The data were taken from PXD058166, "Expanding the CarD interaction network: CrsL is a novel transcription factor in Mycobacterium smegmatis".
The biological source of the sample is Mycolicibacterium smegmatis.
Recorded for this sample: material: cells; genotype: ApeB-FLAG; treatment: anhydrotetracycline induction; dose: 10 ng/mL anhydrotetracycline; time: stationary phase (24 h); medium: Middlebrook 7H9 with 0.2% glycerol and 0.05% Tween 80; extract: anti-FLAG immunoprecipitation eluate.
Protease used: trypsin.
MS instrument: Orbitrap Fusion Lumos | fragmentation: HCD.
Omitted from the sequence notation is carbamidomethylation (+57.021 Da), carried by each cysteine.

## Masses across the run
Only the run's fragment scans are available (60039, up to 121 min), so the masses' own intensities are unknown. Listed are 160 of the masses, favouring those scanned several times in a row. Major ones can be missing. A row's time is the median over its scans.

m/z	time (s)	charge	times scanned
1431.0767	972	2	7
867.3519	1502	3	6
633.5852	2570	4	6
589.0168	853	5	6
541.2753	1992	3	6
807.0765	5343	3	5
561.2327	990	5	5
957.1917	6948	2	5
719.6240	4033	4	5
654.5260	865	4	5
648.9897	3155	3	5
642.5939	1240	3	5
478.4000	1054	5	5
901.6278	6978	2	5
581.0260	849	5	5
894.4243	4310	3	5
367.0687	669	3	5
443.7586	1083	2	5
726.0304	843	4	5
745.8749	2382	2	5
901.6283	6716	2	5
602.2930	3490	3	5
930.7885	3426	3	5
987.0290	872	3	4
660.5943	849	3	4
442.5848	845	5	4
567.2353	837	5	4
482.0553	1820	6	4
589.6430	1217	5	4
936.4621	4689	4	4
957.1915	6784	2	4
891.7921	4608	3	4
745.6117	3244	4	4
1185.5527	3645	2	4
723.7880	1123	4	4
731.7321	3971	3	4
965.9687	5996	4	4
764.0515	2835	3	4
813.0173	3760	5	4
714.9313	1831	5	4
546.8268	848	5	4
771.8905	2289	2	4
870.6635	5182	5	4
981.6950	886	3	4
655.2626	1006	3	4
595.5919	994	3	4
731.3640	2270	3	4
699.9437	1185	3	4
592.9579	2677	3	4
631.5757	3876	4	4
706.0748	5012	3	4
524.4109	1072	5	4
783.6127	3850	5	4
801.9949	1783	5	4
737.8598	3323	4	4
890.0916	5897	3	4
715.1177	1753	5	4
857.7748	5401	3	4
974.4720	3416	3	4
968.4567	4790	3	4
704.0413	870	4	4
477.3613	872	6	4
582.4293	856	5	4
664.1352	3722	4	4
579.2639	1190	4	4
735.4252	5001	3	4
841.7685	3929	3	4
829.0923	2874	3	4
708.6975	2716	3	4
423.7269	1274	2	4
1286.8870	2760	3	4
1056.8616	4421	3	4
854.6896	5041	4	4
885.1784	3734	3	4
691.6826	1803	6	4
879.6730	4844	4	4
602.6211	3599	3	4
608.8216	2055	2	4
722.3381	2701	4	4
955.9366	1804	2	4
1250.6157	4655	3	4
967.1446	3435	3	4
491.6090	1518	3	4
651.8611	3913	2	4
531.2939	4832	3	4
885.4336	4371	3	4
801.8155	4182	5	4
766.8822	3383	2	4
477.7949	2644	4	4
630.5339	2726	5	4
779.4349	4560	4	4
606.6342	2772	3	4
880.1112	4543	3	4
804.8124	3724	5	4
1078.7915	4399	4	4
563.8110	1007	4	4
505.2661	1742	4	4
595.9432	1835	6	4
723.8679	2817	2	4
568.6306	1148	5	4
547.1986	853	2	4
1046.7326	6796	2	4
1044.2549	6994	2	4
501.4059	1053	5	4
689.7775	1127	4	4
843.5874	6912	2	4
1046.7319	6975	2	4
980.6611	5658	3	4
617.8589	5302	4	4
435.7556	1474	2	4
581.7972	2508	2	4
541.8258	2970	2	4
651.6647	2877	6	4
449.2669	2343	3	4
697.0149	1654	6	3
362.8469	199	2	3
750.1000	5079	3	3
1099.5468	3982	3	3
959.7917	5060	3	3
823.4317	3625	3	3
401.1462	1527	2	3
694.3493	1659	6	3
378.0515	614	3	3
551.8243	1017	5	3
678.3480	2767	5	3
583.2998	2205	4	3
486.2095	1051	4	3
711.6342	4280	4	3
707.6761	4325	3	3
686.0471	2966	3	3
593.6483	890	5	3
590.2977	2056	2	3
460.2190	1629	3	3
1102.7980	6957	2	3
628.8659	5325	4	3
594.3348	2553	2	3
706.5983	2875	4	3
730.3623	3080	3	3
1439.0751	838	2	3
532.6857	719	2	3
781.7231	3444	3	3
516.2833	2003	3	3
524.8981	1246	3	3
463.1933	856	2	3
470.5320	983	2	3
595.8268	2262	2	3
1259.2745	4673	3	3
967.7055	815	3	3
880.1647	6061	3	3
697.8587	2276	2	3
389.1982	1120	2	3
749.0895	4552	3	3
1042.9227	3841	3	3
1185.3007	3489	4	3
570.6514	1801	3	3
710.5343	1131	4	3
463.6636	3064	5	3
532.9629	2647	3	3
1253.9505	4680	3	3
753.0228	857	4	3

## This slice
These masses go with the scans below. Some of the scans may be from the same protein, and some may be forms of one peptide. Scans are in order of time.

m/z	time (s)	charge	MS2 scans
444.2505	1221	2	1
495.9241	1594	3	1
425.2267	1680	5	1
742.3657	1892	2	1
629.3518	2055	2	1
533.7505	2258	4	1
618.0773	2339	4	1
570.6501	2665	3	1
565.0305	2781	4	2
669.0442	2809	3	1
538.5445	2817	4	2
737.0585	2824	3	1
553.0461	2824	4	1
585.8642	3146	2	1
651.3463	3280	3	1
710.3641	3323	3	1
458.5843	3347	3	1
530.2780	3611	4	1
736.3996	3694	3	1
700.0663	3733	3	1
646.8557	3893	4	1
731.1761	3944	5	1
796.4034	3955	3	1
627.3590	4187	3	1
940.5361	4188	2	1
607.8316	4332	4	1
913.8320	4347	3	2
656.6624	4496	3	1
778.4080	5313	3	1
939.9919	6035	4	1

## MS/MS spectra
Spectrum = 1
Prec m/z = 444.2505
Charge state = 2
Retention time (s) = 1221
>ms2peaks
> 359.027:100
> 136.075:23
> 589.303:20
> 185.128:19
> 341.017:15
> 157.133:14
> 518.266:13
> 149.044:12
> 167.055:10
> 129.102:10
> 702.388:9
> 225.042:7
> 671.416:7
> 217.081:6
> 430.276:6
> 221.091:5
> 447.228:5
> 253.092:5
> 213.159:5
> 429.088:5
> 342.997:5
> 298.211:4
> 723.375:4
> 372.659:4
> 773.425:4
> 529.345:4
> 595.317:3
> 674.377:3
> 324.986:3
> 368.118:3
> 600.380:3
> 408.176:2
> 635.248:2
Fragment ions: y4 = 430.276, y5 = 529.345, y6 = 600.380, y7 = 671.416, b2 = 217.081
First choice: SEAAVAALR
Reliability: 90%
Not ruled out: n/a
Looks chimeric with: IALAAGQSR (2+, m/z 443.76): b2 = 185.128, b3 = 298.211, y4 = 447.228, y5 = 518.266, y6 = 589.303, y7 = 702.388, y8 = 773.425

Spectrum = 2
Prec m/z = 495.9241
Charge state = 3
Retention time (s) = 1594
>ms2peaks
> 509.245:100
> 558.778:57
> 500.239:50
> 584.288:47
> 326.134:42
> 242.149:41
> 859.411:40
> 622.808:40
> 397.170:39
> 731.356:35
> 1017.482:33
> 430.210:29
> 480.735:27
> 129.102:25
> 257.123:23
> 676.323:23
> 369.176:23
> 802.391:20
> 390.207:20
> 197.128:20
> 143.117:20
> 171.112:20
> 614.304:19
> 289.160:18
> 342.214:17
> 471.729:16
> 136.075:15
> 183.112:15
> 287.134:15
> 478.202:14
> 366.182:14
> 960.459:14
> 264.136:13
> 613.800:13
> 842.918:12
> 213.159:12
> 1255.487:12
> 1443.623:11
Fragment ions: y3 = 289.160, y4 = 390.207, y5++ = 264.136, y6 = 584.288, y7 = 731.356, y7++ = 366.182, y8 = 802.391, y9 = 859.411, y9++ = 430.210, y10 = 960.459, y10++ = 480.735, y11 = 1017.482, y11++ = 509.245, y12++ = 558.778, y14++ = 622.808, b3 = 242.149, y10-H2O++ = 471.729, y11-H2O++ = 500.239, y14-H2O++ = 613.800, int LG-CO = 143.117, int LG = 171.112, int GTGA = 287.134, y14-H2O++ 13C = 614.304
First choice: GALGAVGTGAFGHTGGR
Reliability: 99%
Not ruled out: n/a

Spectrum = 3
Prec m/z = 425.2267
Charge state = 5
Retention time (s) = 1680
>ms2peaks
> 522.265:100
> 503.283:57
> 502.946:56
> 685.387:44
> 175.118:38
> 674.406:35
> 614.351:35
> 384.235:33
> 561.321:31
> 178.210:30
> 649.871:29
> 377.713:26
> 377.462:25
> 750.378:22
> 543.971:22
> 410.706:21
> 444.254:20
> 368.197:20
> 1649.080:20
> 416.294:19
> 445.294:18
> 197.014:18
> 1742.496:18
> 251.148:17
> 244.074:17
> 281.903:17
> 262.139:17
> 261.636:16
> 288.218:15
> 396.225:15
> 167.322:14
Fragment ions: y1 = 175.118, y3 = 416.294, y11++ = 614.351, y12++ = 649.871, y13++ = 685.387, y14+++ = 502.946, int AGRV = 384.235, y14+++ 13C = 503.283
First choice: ECNVLHAAAGRVPAEMIKR
Reliability: 90%
Not ruled out: n/a

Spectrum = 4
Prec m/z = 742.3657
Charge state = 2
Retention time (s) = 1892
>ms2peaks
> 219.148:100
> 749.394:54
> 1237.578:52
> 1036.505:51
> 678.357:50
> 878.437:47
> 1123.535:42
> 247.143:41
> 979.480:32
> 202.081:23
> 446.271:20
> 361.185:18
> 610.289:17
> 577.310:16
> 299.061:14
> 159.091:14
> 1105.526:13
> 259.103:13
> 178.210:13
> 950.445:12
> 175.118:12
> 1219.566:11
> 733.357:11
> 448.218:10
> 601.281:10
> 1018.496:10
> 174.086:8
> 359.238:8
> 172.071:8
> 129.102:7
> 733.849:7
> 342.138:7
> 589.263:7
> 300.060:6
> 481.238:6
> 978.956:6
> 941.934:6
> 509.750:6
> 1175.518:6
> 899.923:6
Fragment ions: y1 = 175.118, y3 = 359.238, y4 = 446.271, y5 = 577.310, y6 = 678.357, y7 = 749.394, y8 = 878.437, y9 = 979.480, y10 = 1036.505, y11 = 1123.535, y12 = 1237.578, b2 = 247.143, b3 = 361.185, b4 = 448.218, y9-H2O++ = 481.238, y10-H2O = 1018.496, y10-H2O++ = 509.750, y11-H2O = 1105.526, y12-H2O = 1219.566, y12-H2O++ = 610.289, b6-NH3 = 589.263, a2 = 219.148, precursor-H2O++ = 733.357, precursor-NH3++ = 733.849, int NS-CO = 174.086, int NS = 202.081, int NSG = 259.103
First choice: FVNSGTEATMSAIR
Reliability: 99%
Not ruled out: n/a

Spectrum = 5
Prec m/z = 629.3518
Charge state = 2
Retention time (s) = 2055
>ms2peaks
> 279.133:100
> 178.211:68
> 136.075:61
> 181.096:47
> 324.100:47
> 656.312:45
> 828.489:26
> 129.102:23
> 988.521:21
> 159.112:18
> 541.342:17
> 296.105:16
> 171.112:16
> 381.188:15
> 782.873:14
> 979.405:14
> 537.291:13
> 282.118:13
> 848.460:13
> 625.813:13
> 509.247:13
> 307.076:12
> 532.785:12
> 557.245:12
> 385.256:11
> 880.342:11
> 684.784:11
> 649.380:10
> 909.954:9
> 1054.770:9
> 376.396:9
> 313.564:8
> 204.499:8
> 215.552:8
Fragment ions: y3 = 385.256, y5 = 541.342, y8 = 828.489, y9 = 988.521, b2 = 171.112
First choice: AVVCSTVGVLPR
Reliability: 90%
Not ruled out: n/a

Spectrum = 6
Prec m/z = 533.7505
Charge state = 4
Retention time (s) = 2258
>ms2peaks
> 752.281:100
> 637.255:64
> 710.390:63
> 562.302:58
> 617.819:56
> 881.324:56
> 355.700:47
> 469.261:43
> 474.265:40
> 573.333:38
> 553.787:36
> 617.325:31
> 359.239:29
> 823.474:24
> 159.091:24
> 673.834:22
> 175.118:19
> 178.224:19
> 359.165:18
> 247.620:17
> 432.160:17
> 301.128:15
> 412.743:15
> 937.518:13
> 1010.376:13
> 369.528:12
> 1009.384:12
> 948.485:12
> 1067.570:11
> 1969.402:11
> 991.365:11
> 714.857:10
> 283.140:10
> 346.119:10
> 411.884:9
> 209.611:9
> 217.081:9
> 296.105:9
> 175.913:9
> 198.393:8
Fragment ions: y1 = 175.118, y3 = 359.239, y4 = 474.265, y5 = 573.333, y6 = 710.390, y6++ = 355.700, y7 = 823.474, y8 = 937.518, y8++ = 469.261, y9++ = 562.302, b3 = 359.165, b5 = 637.255, b6 = 752.281, b7 = 881.324, b8 = 1009.384, y9-NH3++ = 553.787, y10-H2O++ = 617.325, y10-NH3++ = 617.819, b7-H2O++ = 432.160, b8-H2O = 991.365, int WN = 301.128, imm. W = 159.091
First choice: SRDYDDEQWNLHVDALR
Reliability: 99%
Not ruled out: n/a

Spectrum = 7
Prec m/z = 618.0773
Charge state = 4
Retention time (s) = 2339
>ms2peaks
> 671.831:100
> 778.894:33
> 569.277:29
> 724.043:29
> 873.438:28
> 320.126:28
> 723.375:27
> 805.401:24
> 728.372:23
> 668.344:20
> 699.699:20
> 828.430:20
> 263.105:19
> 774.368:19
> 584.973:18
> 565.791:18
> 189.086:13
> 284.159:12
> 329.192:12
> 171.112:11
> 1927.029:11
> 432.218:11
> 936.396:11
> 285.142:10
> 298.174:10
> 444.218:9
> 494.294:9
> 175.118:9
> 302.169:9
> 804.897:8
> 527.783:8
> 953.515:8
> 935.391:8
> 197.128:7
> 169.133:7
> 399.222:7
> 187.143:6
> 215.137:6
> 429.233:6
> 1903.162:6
Fragment ions: y1 = 175.118, y4 = 432.218, y5 = 569.277, y5++ = 285.142, y6 = 668.344, y9 = 953.515, y10++ = 527.783, y21+++ = 699.699, y22+++ = 723.375, b2 = 189.086, b3 = 302.169, b3-H2O = 284.159
First choice: TSLALGRPFSAGAADTATIVHGAER
Reliability: 90%
Not ruled out: n/a

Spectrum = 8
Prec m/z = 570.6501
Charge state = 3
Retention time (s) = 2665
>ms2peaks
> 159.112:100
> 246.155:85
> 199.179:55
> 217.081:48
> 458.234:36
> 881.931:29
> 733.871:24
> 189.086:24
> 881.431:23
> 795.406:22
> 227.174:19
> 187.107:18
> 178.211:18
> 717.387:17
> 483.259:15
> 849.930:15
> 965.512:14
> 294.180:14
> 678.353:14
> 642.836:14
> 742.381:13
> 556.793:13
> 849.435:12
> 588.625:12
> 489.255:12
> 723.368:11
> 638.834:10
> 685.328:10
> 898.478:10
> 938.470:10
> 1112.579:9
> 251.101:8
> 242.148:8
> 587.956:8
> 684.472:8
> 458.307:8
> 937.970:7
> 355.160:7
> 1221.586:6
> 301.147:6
Fragment ions: y2 = 246.155, y4 = 458.234, y7 = 795.406, y9 = 965.512, y9++ = 483.259, y10 = 1112.579, y10++ = 556.793, y12++ = 642.836, y13++ = 678.353, y14++ = 742.381, b2 = 227.174, y14-NH3++ = 733.871, a2 = 199.179, int LQ = 242.148, int QAT = 301.147
First choice: LLQATAFGLSHIPDAR
Reliability: 99%
Not ruled out: n/a

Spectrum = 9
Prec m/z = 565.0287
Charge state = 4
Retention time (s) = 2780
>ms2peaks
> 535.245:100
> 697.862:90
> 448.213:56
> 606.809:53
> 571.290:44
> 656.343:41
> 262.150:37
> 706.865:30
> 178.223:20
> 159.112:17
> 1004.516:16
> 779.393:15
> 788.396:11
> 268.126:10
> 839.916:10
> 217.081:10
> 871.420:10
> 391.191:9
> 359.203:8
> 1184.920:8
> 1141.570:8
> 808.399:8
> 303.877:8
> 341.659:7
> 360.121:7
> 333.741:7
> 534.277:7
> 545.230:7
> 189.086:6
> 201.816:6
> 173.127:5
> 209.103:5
Fragment ions: y2 = 262.150, y3 = 391.191, y4 = 448.213, y5 = 535.245, y5++ = 268.126, y6++ = 341.659, b6 = 808.399, b8 = 1004.516, b9 = 1141.570, b9++ = 571.290, b10++ = 606.809, b11++ = 656.343, b12++ = 706.865, b13++ = 788.396, b12-H2O++ = 697.862, b13-H2O++ = 779.393, int ES-CO = 189.086, int HA = 209.103, int ES = 217.081
First choice: FFDRLEPVHAVTYFSGESR
Reliability: 99%
Not ruled out: n/a

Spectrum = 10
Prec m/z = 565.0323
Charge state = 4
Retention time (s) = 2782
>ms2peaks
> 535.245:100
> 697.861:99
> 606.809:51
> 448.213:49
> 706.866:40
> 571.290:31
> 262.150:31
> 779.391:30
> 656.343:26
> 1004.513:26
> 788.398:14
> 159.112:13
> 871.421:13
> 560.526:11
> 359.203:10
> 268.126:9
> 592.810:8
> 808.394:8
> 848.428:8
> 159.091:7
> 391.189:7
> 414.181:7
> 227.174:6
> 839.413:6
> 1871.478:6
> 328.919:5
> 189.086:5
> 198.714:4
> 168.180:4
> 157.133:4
Same precursor as scan 9 and at about the same time. Shared peaks include that scan's b11++, b12++, b13++, y2, y3, y4, y5 and y5++.
Fragment ions: y2 = 262.150, y3 = 391.189, y4 = 448.213, y5 = 535.245, y5++ = 268.126, b6 = 808.394, b8 = 1004.513, b9++ = 571.290, b10++ = 606.809, b11++ = 656.343, b12++ = 706.866, b13++ = 788.398, y7-H2O++ = 414.181, b12-H2O++ = 697.861, b13-H2O++ = 779.391, precursor-H2O++++ = 560.526
First choice: FFDRLEPVHAVTYFSGESR
Reliability: 99%
Not ruled out: n/a

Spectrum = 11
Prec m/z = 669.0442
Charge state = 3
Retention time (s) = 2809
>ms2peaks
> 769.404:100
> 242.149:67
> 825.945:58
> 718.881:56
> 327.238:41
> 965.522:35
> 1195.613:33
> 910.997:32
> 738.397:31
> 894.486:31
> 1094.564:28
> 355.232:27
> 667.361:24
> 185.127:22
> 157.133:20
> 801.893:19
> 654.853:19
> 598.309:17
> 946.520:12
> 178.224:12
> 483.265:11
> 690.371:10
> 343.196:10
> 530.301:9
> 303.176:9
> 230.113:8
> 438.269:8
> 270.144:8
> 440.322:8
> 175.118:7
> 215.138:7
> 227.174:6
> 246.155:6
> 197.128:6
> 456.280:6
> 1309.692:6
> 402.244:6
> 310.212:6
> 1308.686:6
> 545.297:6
Fragment ions: y1 = 175.118, y2 = 303.176, y3 = 402.244, y4 = 530.301, y5 = 667.361, y6 = 738.397, y8 = 894.486, y9 = 965.522, y9++ = 483.265, y10 = 1094.564, y11 = 1195.613, y11++ = 598.309, y12 = 1308.686, y12++ = 654.853, y13++ = 690.371, y14++ = 718.881, y15++ = 769.404, y16++ = 825.945, y18++ = 910.997, y19++ = 946.520, b2 = 185.127, b3 = 242.149, b4 = 355.232, a2 = 157.133, a4 = 327.238, int LT-H2O = 197.128, int LT = 215.138, int LL = 227.174, int TGA = 230.113, int LTGA = 343.196, y12 13C = 1309.692
First choice: LAGLLTGALTEAGVAHQVQR
Reliability: 99%
Not ruled out: n/a

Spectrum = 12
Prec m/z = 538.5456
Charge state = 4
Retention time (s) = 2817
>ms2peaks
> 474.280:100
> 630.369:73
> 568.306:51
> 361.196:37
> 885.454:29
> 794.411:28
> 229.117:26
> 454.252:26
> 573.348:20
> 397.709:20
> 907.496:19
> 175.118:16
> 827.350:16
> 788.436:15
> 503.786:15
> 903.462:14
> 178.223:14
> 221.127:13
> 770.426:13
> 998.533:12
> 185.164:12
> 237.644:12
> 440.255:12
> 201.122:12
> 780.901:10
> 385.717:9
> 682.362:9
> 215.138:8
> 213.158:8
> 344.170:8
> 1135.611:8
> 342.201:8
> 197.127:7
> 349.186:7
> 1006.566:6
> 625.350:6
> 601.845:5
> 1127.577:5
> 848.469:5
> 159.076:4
Fragment ions: y1 = 175.118, y2 = 361.196, y3 = 474.280, y3++ = 237.644, y4 = 573.348, y5 = 630.369, y7 = 788.436, y8 = 903.462, b8 = 794.411, b8++ = 397.709, b9 = 907.496, b9++ = 454.252, b10 = 1006.566, b10++ = 503.786, b11 = 1135.611, b11++ = 568.306, b13++ = 682.362, y2-NH3 = 344.170, y7-H2O = 770.426, y7-H2O++ = 385.717, y8-H2O = 885.454, y9-H2O = 998.533, y10-H2O = 1127.577, b16-H2O++ = 780.901, int SA = 159.076, int IV-CO = 185.164, int IS = 201.122, int IV = 213.158, int VE = 229.117, int EIV = 342.201
First choice: AKHGISAEIVEIDGTGVLWR
Reliability: 99%
Not ruled out: n/a

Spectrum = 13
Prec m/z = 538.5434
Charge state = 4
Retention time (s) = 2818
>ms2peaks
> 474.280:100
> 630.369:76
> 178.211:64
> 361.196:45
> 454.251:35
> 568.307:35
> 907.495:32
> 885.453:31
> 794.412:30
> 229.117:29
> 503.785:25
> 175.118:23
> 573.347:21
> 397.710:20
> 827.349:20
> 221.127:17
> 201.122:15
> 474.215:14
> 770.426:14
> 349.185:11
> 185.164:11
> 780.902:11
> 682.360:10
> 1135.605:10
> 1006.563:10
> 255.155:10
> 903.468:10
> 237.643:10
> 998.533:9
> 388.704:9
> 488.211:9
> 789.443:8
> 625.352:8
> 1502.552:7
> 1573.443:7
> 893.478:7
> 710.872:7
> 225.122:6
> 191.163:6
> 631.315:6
The same precursor as scan 12 and at about the same time. Recurring here: scan 12's b13++, y1, y2, y3, y3++, y4, y5 and y8.
Fragment ions: y1 = 175.118, y2 = 361.196, y3 = 474.280, y3++ = 237.643, y4 = 573.347, y5 = 630.369, y8 = 903.468, b8 = 794.412, b8++ = 397.710, b9 = 907.495, b9++ = 454.251, b10 = 1006.563, b10++ = 503.785, b11 = 1135.605, b11++ = 568.307, b13++ = 682.360, b14++ = 710.872, y7-H2O = 770.426, y8-H2O = 885.453, y9-H2O = 998.533, b8-H2O++ = 388.704, b16-H2O++ = 780.902, int IS = 201.122, int VE = 229.117
First choice: AKHGISAEIVEIDGTGVLWR
Reliability: 99%
Not ruled out: n/a

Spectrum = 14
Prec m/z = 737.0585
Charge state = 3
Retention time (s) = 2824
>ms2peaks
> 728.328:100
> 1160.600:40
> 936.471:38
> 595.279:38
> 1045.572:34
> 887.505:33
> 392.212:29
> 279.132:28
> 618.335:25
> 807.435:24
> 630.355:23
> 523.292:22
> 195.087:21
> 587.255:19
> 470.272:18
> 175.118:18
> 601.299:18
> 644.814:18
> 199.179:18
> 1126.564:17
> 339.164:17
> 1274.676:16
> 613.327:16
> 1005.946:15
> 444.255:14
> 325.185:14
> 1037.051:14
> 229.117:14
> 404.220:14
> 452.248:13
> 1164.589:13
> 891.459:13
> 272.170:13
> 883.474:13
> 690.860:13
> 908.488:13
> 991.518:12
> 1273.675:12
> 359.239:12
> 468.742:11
Fragment ions: y4 = 618.335, y7 = 887.505, y7++ = 444.255, y9 = 1045.572, y9++ = 523.292, y10 = 1160.600, y11 = 1273.675, b2 = 195.087, b6 = 595.279, b8 = 807.435, b8++ = 404.220, b9 = 936.471, b9++ = 468.742, b11 = 1164.589, y4-NH3 = 601.299, int VE = 229.117, y11 13C = 1274.676
First choice: HGISAEIVEIDGTGVLWRKE
Reliability: 90%
Not ruled out: n/a

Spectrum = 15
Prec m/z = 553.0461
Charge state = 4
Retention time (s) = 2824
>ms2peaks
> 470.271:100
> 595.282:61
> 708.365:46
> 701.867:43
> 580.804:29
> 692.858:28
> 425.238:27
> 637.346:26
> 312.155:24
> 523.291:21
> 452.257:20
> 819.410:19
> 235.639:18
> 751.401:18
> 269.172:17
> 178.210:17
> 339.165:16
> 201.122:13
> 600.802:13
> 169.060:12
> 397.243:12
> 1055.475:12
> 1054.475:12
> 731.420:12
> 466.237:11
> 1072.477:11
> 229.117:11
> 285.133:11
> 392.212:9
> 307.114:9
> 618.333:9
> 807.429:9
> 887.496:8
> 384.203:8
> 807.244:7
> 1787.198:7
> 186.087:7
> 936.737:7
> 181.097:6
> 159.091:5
The same neutral mass as scan 14, in a different charge state and at about the same time. Recurring here: scan 14's b6, b8, y4 and y9++.
Fragment ions: y4 = 618.333, y5 = 731.420, y9++ = 523.291, y10++ = 580.804, y11++ = 637.346, y11+++ = 425.238, y12++ = 701.867, y13++ = 751.401, b5 = 466.237, b6 = 595.282, b7 = 708.365, b8 = 807.429, y12-H2O++ = 692.858, int IS = 201.122, int VE = 229.117, imm. W = 159.091
First choice: HGISAEIVEIDGTGVLWRKE
Reliability: 99%
Not ruled out: n/a

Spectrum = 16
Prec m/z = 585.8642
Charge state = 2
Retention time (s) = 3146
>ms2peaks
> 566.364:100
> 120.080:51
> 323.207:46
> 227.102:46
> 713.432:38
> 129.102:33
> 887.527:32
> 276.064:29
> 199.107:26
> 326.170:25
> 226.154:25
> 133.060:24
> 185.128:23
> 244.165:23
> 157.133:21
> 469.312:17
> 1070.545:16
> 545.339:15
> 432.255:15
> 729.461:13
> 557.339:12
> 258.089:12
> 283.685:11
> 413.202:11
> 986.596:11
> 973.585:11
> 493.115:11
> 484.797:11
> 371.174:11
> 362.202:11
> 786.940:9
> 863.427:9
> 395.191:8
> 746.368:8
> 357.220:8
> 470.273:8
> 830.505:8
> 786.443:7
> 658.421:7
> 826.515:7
Fragment ions: y4 = 432.255, y5 = 545.339, y6 = 658.421, y7 = 729.461, y8 = 830.505, y9 = 887.527, y10 = 986.596, b2 = 185.128, y3-H2O = 357.220, y10-H2O++ = 484.797, b4-H2O = 323.207, a2 = 157.133
First choice: ALVGTALLGLSR
Reliability: 99%
Not ruled out: n/a
Looks chimeric with: DCGCKPCICTVPEVSSVFIFPPKPK (5+, m/z 585.29): y2 = 244.165, b2 = 276.064, y4 = 469.312, b4 = 493.115, y5 = 566.364, y6 = 713.432, y7 = 826.515, y8 = 973.585

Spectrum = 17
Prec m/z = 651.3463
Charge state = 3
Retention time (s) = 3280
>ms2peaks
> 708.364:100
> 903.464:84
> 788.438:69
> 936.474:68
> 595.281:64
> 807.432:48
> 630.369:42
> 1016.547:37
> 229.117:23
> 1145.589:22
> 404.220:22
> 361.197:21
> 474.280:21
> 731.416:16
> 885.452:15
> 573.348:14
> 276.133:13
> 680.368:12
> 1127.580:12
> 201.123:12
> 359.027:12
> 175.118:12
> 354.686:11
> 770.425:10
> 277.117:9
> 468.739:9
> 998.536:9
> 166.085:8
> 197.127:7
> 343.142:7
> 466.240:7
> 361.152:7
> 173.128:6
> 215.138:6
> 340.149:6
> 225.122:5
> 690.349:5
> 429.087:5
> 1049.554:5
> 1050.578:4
Compared with scan 13, this peptide measures about 199.13 Da lighter. The peaks in common include that scan's y1, y2, y3, y4, y5 and y8. Moved by the same mass, divided by the ion's charge: scan 13's b8 to 595.281 (b6 here), b9 to 708.364 (b7 here), b9++ to 354.686 (b7++ here), b10 to 807.432 (b8 here), b10++ to 404.220 (b8++ here).
Fragment ions: y1 = 175.118, y2 = 361.197, y3 = 474.280, y4 = 573.348, y5 = 630.369, y6 = 731.416, y7 = 788.438, y8 = 903.464, y9 = 1016.547, y10 = 1145.589, b5 = 466.240, b6 = 595.281, b7 = 708.364, b7++ = 354.686, b8 = 807.432, b8++ = 404.220, b9 = 936.474, b9++ = 468.739, b10 = 1049.554, y7-H2O = 770.425, y8-H2O = 885.452, y9-H2O = 998.536, y10-H2O = 1127.580, a7 = 680.368, int IS-CO = 173.128, int IS = 201.123, int VE = 229.117
First choice: HGISAEIVEIDGTGVLWR
Reliability: 99%
Not ruled out: n/a

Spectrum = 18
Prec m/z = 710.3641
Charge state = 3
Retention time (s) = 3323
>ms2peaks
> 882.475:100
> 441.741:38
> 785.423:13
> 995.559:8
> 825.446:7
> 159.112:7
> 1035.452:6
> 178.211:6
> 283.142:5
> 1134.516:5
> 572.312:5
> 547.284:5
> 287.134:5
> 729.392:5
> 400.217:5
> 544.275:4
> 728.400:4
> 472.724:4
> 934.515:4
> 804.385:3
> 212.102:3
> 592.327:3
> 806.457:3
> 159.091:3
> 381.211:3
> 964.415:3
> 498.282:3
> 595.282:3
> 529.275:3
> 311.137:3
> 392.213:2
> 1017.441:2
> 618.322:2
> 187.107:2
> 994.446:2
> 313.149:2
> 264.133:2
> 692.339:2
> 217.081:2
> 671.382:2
Fragment ions: y5 = 572.312, y6 = 671.382, y7 = 728.400, y8 = 785.423, y9 = 882.475, y9++ = 441.741, y10 = 995.559, y10++ = 498.282, b3 = 287.134, b4 = 400.217, b5 = 547.284, b6 = 618.322, b8 = 804.385, b9 = 964.415, b10 = 1035.452, b11 = 1134.516, b5-H2O = 529.275, b10-H2O = 1017.441, int PGG = 212.102
First choice: SAQLFADACAVIPGGVNSPVR
Reliability: 99%
Not ruled out: n/a

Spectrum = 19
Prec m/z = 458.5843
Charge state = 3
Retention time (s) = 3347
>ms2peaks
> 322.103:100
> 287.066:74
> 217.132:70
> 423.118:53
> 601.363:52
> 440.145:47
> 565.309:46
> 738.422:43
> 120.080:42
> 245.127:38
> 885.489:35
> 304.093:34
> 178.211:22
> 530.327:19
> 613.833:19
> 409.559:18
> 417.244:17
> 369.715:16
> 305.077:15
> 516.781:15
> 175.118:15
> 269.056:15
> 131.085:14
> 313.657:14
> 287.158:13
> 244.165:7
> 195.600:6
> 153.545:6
Fragment ions: y1 = 175.118, y3 = 417.244, y4 = 530.327, y5 = 601.363, y6 = 738.422, y6++ = 369.715, y7 = 885.489, y8++ = 516.781, y9++ = 565.309, y10++ = 613.833, y10+++ = 409.559, b2 = 245.127, a2 = 217.132, imm. F = 120.080
First choice: FPPFFHALLER
Reliability: 99%
Not ruled out: n/a

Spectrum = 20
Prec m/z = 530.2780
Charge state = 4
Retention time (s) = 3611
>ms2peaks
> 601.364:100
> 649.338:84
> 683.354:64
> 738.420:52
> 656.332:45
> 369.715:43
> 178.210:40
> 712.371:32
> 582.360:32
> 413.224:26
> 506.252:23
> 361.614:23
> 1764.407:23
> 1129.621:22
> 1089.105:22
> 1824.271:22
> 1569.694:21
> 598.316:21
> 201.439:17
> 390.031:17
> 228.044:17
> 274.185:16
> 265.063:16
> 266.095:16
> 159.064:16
Relative to scan 19, this peptide measures about 744.35 Da heavier. Shared peaks include scan 19's y5, y6 and y6++.
Fragment ions: y5 = 601.364, y6 = 738.420, y6++ = 369.715, y15+++ = 649.338
First choice: ATETWRFPPFFHALLER
Reliability: 90%
Not ruled out: n/a

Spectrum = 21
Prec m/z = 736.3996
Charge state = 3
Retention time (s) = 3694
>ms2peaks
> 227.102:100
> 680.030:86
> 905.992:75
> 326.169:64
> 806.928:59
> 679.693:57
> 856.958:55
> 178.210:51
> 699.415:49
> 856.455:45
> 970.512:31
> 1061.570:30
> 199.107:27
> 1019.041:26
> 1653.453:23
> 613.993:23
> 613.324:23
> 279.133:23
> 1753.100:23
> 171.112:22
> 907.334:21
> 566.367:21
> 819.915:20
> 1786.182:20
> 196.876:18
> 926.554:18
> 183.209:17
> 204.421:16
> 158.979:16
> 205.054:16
Fragment ions: y6 = 699.415, y9 = 1061.570, y14++ = 806.928, y15++ = 856.455, y16++ = 905.992, y17++ = 970.512, y18++ = 1019.041, y18+++ = 679.693, b2 = 171.112, int PEV = 326.169, y18+++ 13C = 680.030, y15++ 13C = 856.958
First choice: VAPEVVAAVFYNFTPERVAK
Reliability: 90%
Not ruled out: n/a

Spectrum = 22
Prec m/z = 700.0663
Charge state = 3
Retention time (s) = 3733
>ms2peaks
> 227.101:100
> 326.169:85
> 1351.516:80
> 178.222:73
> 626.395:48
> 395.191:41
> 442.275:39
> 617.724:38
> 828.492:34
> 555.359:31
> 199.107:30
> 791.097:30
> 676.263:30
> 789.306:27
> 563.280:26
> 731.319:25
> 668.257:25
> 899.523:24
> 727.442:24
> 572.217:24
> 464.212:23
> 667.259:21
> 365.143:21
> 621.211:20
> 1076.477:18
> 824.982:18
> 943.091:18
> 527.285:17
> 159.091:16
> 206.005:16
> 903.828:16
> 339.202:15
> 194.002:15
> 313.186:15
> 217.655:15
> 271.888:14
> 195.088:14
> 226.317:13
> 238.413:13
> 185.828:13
Fragment ions: y4 = 442.275, y5 = 555.359, y6 = 626.395, y7 = 727.442, y8 = 828.492, y9 = 899.523
First choice: TGSVAAAVVASSVVATTALPAVR
Reliability: 90%
Not ruled out: n/a

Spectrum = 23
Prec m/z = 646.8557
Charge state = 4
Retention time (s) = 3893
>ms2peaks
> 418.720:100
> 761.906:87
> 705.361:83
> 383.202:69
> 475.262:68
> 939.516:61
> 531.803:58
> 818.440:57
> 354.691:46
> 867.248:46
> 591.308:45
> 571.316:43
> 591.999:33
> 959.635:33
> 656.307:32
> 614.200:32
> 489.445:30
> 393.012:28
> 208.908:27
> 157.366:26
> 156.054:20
Fragment ions: y10++ = 591.308, y12++ = 705.361, y13++ = 761.906, y14++ = 818.440, b5 = 571.316, b6++ = 354.691, b7++ = 383.202, b8++ = 418.720, b9++ = 475.262, b10++ = 531.803
First choice: RITAEHGALLILDEVMTGFRVSR
Reliability: 90%
Not ruled out: n/a

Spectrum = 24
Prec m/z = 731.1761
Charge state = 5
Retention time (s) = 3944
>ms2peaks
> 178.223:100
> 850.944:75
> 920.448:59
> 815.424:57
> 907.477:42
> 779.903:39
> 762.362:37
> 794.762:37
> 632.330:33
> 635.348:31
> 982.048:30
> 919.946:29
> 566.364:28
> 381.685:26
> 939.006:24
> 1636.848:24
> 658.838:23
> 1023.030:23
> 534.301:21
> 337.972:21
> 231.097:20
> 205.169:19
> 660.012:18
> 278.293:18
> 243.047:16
Fragment ions: y6 = 762.362, y6++ = 381.685, y11++ = 658.838, y13++ = 779.903, y14++ = 815.424, y15++ = 850.944, y16++ = 907.477, b18++ = 919.946, b18++ 13C = 920.448
First choice: KVAEHGLSFGAPTPSETELAAEIIDRVAPVEMMR
Reliability: 60%
Not ruled out: n/a

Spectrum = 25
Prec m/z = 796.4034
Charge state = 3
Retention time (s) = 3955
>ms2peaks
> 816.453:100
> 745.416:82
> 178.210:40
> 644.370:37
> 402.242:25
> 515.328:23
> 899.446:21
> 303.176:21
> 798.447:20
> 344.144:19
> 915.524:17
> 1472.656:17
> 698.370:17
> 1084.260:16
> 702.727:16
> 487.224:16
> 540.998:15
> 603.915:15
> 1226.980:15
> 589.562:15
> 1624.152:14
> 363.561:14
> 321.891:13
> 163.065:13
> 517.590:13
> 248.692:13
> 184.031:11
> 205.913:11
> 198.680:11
Fragment ions: y2 = 303.176, y3 = 402.242, y4 = 515.328, y5 = 644.370, y6 = 745.416, y7 = 816.453, y8 = 915.524, b7 = 698.370, b9 = 899.446, b14 = 1472.656, y7-H2O = 798.447, int IDD = 344.144
First choice: LGADEIVNSTEIDDVATEIVQR
Reliability: 90%
Not ruled out: n/a

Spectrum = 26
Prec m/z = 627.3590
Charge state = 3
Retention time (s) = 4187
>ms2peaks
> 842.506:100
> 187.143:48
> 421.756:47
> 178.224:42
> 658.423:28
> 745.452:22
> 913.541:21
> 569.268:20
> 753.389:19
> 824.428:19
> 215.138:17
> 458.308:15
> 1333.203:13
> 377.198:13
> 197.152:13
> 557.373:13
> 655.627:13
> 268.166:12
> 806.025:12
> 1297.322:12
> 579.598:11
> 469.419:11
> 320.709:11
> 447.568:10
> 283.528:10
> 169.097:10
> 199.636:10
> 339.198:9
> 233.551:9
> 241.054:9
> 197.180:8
Fragment ions: y4 = 458.308, y5 = 557.373, y6 = 658.423, y7 = 745.452, y8 = 842.506, y8++ = 421.756, y9 = 913.541, b2 = 215.138, y6-H2O++ = 320.709, a2 = 187.143, int PA = 169.097, int PAV = 268.166, int PAVWD = 569.268
First choice: TLPAVWDLAAPSTVLAVR
Reliability: 90%
Not ruled out: n/a

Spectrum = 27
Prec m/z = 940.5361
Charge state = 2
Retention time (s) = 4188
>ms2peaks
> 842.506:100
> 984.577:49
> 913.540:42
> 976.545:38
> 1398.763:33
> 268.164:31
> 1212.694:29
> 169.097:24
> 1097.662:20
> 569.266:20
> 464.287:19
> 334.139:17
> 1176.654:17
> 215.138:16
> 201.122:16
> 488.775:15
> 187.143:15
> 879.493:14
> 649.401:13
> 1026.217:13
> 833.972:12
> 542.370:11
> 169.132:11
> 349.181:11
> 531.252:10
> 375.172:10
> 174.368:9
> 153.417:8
The same neutral mass as scan 26, at another charge and at about the same time. The peaks in common include that scan's b2, y8 and y9.
Fragment ions: y8 = 842.506, y9 = 913.540, y10 = 984.577, y11 = 1097.662, y12 = 1212.694, y13 = 1398.763, b2 = 215.138, b5-H2O = 464.287, a2 = 187.143, int PA = 169.097, int TV = 201.122, int PAV = 268.164, int PAVWD = 569.266
First choice: TLPAVWDLAAPSTVLAVR
Reliability: 90%
Not ruled out: n/a

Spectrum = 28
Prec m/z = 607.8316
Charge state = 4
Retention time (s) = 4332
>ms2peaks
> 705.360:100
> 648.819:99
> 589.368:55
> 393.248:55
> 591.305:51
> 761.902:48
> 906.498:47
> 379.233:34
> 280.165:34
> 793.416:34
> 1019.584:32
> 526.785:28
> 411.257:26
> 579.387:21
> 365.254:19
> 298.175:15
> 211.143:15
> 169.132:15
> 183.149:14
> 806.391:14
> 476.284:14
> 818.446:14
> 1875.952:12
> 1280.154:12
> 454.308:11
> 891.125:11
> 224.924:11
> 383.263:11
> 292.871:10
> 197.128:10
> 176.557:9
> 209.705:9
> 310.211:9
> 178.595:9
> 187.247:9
Relative to scan 23, the neutral mass is about 156.10 Da lighter. Recurring here: that scan's y10++, y12++, y13++ and y14++.
Fragment ions: y9++ = 526.785, y10++ = 591.305, y11++ = 648.819, y12++ = 705.360, y13++ = 761.902, y14++ = 818.446, b8 = 793.416, b9 = 906.498, b10 = 1019.584, b2-H2O = 197.128
First choice: ITAEHGALLILDEVMTGFRVSR
Reliability: 90%
Not ruled out: n/a

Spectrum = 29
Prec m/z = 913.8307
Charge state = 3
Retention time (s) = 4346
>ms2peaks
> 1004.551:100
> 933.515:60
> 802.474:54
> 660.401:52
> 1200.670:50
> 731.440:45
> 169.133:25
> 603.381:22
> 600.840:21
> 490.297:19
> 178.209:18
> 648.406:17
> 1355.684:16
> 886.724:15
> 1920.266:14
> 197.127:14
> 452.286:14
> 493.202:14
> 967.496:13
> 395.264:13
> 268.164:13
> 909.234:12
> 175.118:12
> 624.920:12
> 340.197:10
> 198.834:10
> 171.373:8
Fragment ions: y1 = 175.118, y4 = 490.297, y5 = 603.381, y6 = 660.401, y7 = 731.440, y8 = 802.474, y9 = 933.515, y10 = 1004.551, y12 = 1200.670, y12++ = 600.840, b4 = 395.264, b5 = 452.286, b7 = 648.406, int PV-CO = 169.133, int PV = 197.127, int PLG = 268.164
First choice: LAPLGPVYQAGTLSGNPVAMAAGLTTLR
Reliability: 90%
Not ruled out: n/a

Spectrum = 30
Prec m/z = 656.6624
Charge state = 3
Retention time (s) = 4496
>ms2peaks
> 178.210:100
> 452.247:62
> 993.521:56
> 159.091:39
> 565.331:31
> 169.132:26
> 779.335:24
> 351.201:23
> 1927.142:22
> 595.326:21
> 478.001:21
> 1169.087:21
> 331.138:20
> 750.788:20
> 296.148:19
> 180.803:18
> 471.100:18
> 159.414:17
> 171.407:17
Fragment ions: y3 = 351.201, y4 = 452.247, y5 = 565.331, y9 = 993.521, y11++ = 595.326, b3 = 331.138, b7 = 779.335, imm. W = 159.091
First choice: SGWYGLDPVEADLLTFGK
Reliability: 90%
Not ruled out: n/a

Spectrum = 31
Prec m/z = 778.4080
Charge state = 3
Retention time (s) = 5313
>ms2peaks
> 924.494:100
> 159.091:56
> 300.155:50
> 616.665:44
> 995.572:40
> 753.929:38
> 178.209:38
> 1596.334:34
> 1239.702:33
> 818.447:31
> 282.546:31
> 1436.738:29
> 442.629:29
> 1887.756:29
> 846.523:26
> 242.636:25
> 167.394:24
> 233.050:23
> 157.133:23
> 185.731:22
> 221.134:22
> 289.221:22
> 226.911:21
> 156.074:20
Fragment ions: y8 = 995.572, y10 = 1239.702, y13++ = 753.929, y14++ = 818.447, y16++ = 924.494, b3 = 300.155, a2 = 157.133, imm. W = 159.091
First choice: ALDWPDEPVAMLWHAVTLLR
Reliability: 90%
Not ruled out: n/a

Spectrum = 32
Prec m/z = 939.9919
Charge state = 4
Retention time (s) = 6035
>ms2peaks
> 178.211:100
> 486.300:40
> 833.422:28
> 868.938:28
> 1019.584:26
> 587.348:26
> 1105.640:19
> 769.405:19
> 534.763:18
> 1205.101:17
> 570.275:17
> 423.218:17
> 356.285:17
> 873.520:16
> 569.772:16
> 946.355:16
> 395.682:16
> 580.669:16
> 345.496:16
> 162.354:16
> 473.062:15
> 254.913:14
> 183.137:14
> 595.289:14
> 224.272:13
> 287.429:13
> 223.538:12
Fragment ions: y4 = 486.300, y5 = 587.348, y9 = 1019.584, b10++ = 569.772, b15++ = 833.422, b16++ = 868.938, b10++ 13C = 570.275
First choice: HVEDRTDTLALTALEALTDTEVETLFATLTPITR
Reliability: 60%
Not ruled out: n/a

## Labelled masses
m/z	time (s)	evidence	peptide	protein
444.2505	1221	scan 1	SEAAVAALR	SalK (A0QXC6)
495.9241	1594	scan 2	GALGAVGTGAFGHTGGR	Caax amino protease family protein (A0R4G2)
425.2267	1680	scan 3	ECNVLHAAAGRVPAEMIKR	SalK (A0QXC6)
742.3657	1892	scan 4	FVNSGTEATMSAIR	hemL
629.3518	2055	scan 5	AVVCSTVGVLPR	Alcohol dehydrogenase (A0QU20)
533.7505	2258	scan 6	SRDYDDEQWNLHVDALR	SalK (A0QXC6)
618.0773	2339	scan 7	TSLALGRPFSAGAADTATIVHGAER	Transcriptional regulator (I7G144)
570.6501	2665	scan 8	LLQATAFGLSHIPDAR	Caax amino protease family protein (A0R4G2)
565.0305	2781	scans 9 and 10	FFDRLEPVHAVTYFSGESR	SalK (A0QXC6)
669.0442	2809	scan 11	LAGLLTGALTEAGVAHQVQR	hemL
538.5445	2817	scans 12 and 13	AKHGISAEIVEIDGTGVLWR	rmt4
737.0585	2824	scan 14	HGISAEIVEIDGTGVLWRKE	rmt4
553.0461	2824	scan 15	HGISAEIVEIDGTGVLWRKE	rmt4
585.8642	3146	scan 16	ALVGTALLGLSR	Caax amino protease family protein (A0R4G2)
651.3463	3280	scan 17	HGISAEIVEIDGTGVLWR	rmt4
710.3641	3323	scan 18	SAQLFADACAVIPGGVNSPVR	hemL
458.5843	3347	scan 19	FPPFFHALLER	hemL
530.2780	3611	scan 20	ATETWRFPPFFHALLER	hemL
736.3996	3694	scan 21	VAPEVVAAVFYNFTPERVAK	SalK (A0QXC6)
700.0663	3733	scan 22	TGSVAAAVVASSVVATTALPAVR	Caax amino protease family protein (A0R4G2)
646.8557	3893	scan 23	RITAEHGALLILDEVMTGFRVSR	hemL
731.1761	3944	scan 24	KVAEHGLSFGAPTPSETELAAEIIDRVAPVEMMR (uncertain)	hemL, if the peptide is right
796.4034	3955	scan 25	LGADEIVNSTEIDDVATEIVQR	Alcohol dehydrogenase (A0QU20)
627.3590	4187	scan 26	TLPAVWDLAAPSTVLAVR	SalK (A0QXC6)
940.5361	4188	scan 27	TLPAVWDLAAPSTVLAVR	SalK (A0QXC6)
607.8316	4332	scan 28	ITAEHGALLILDEVMTGFRVSR	hemL
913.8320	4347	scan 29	LAPLGPVYQAGTLSGNPVAMAAGLTTLR	hemL
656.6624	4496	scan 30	SGWYGLDPVEADLLTFGK	hemL
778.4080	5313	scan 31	ALDWPDEPVAMLWHAVTLLR	SalK (A0QXC6)
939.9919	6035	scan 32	HVEDRTDTLALTALEALTDTEVETLFATLTPITR (uncertain)	SalK (A0QXC6), if the peptide is right

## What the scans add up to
- Scans 1, 3, 6, 9, 10, 21, 26, 27 and 31: 7 peptides of SalK (MSMEG_3253, A0QXC6). These scans cover residues 11-29, 55-101, 138-157 and 177-212 of its 295 residues. Scan 32 may belong here too.
- Scans 2, 8, 16 and 22: 4 peptides of Caax amino protease family protein (MSMEG_5821, A0R4G2). These scans cover residues 39-50, 71-93 and 127-159 of its 218 residues.
- Scans 4, 11, 18, 19, 20, 23, 28, 29 and 30: 9 peptides of Glutamate-1-semialdehyde 2,1-aminomutase (hemL, A0QR33). These scans cover residues 22-42, 129-142, 243-283, 304-331, 348-367 and 389-405 of its 451 residues. Scan 24 may belong here too.
- Scans 5 and 25: 2 peptides of Alcohol dehydrogenase (MSMEG_2048, A0QU20). These scans cover residues 3-14 and 207-228 of its 344 residues.
- Scans 12, 13, 14, 15 and 17: 3 peptides of Rmt4 (rmt4, Q2YHI1). These scans cover residues 245-266 of its 266 residues.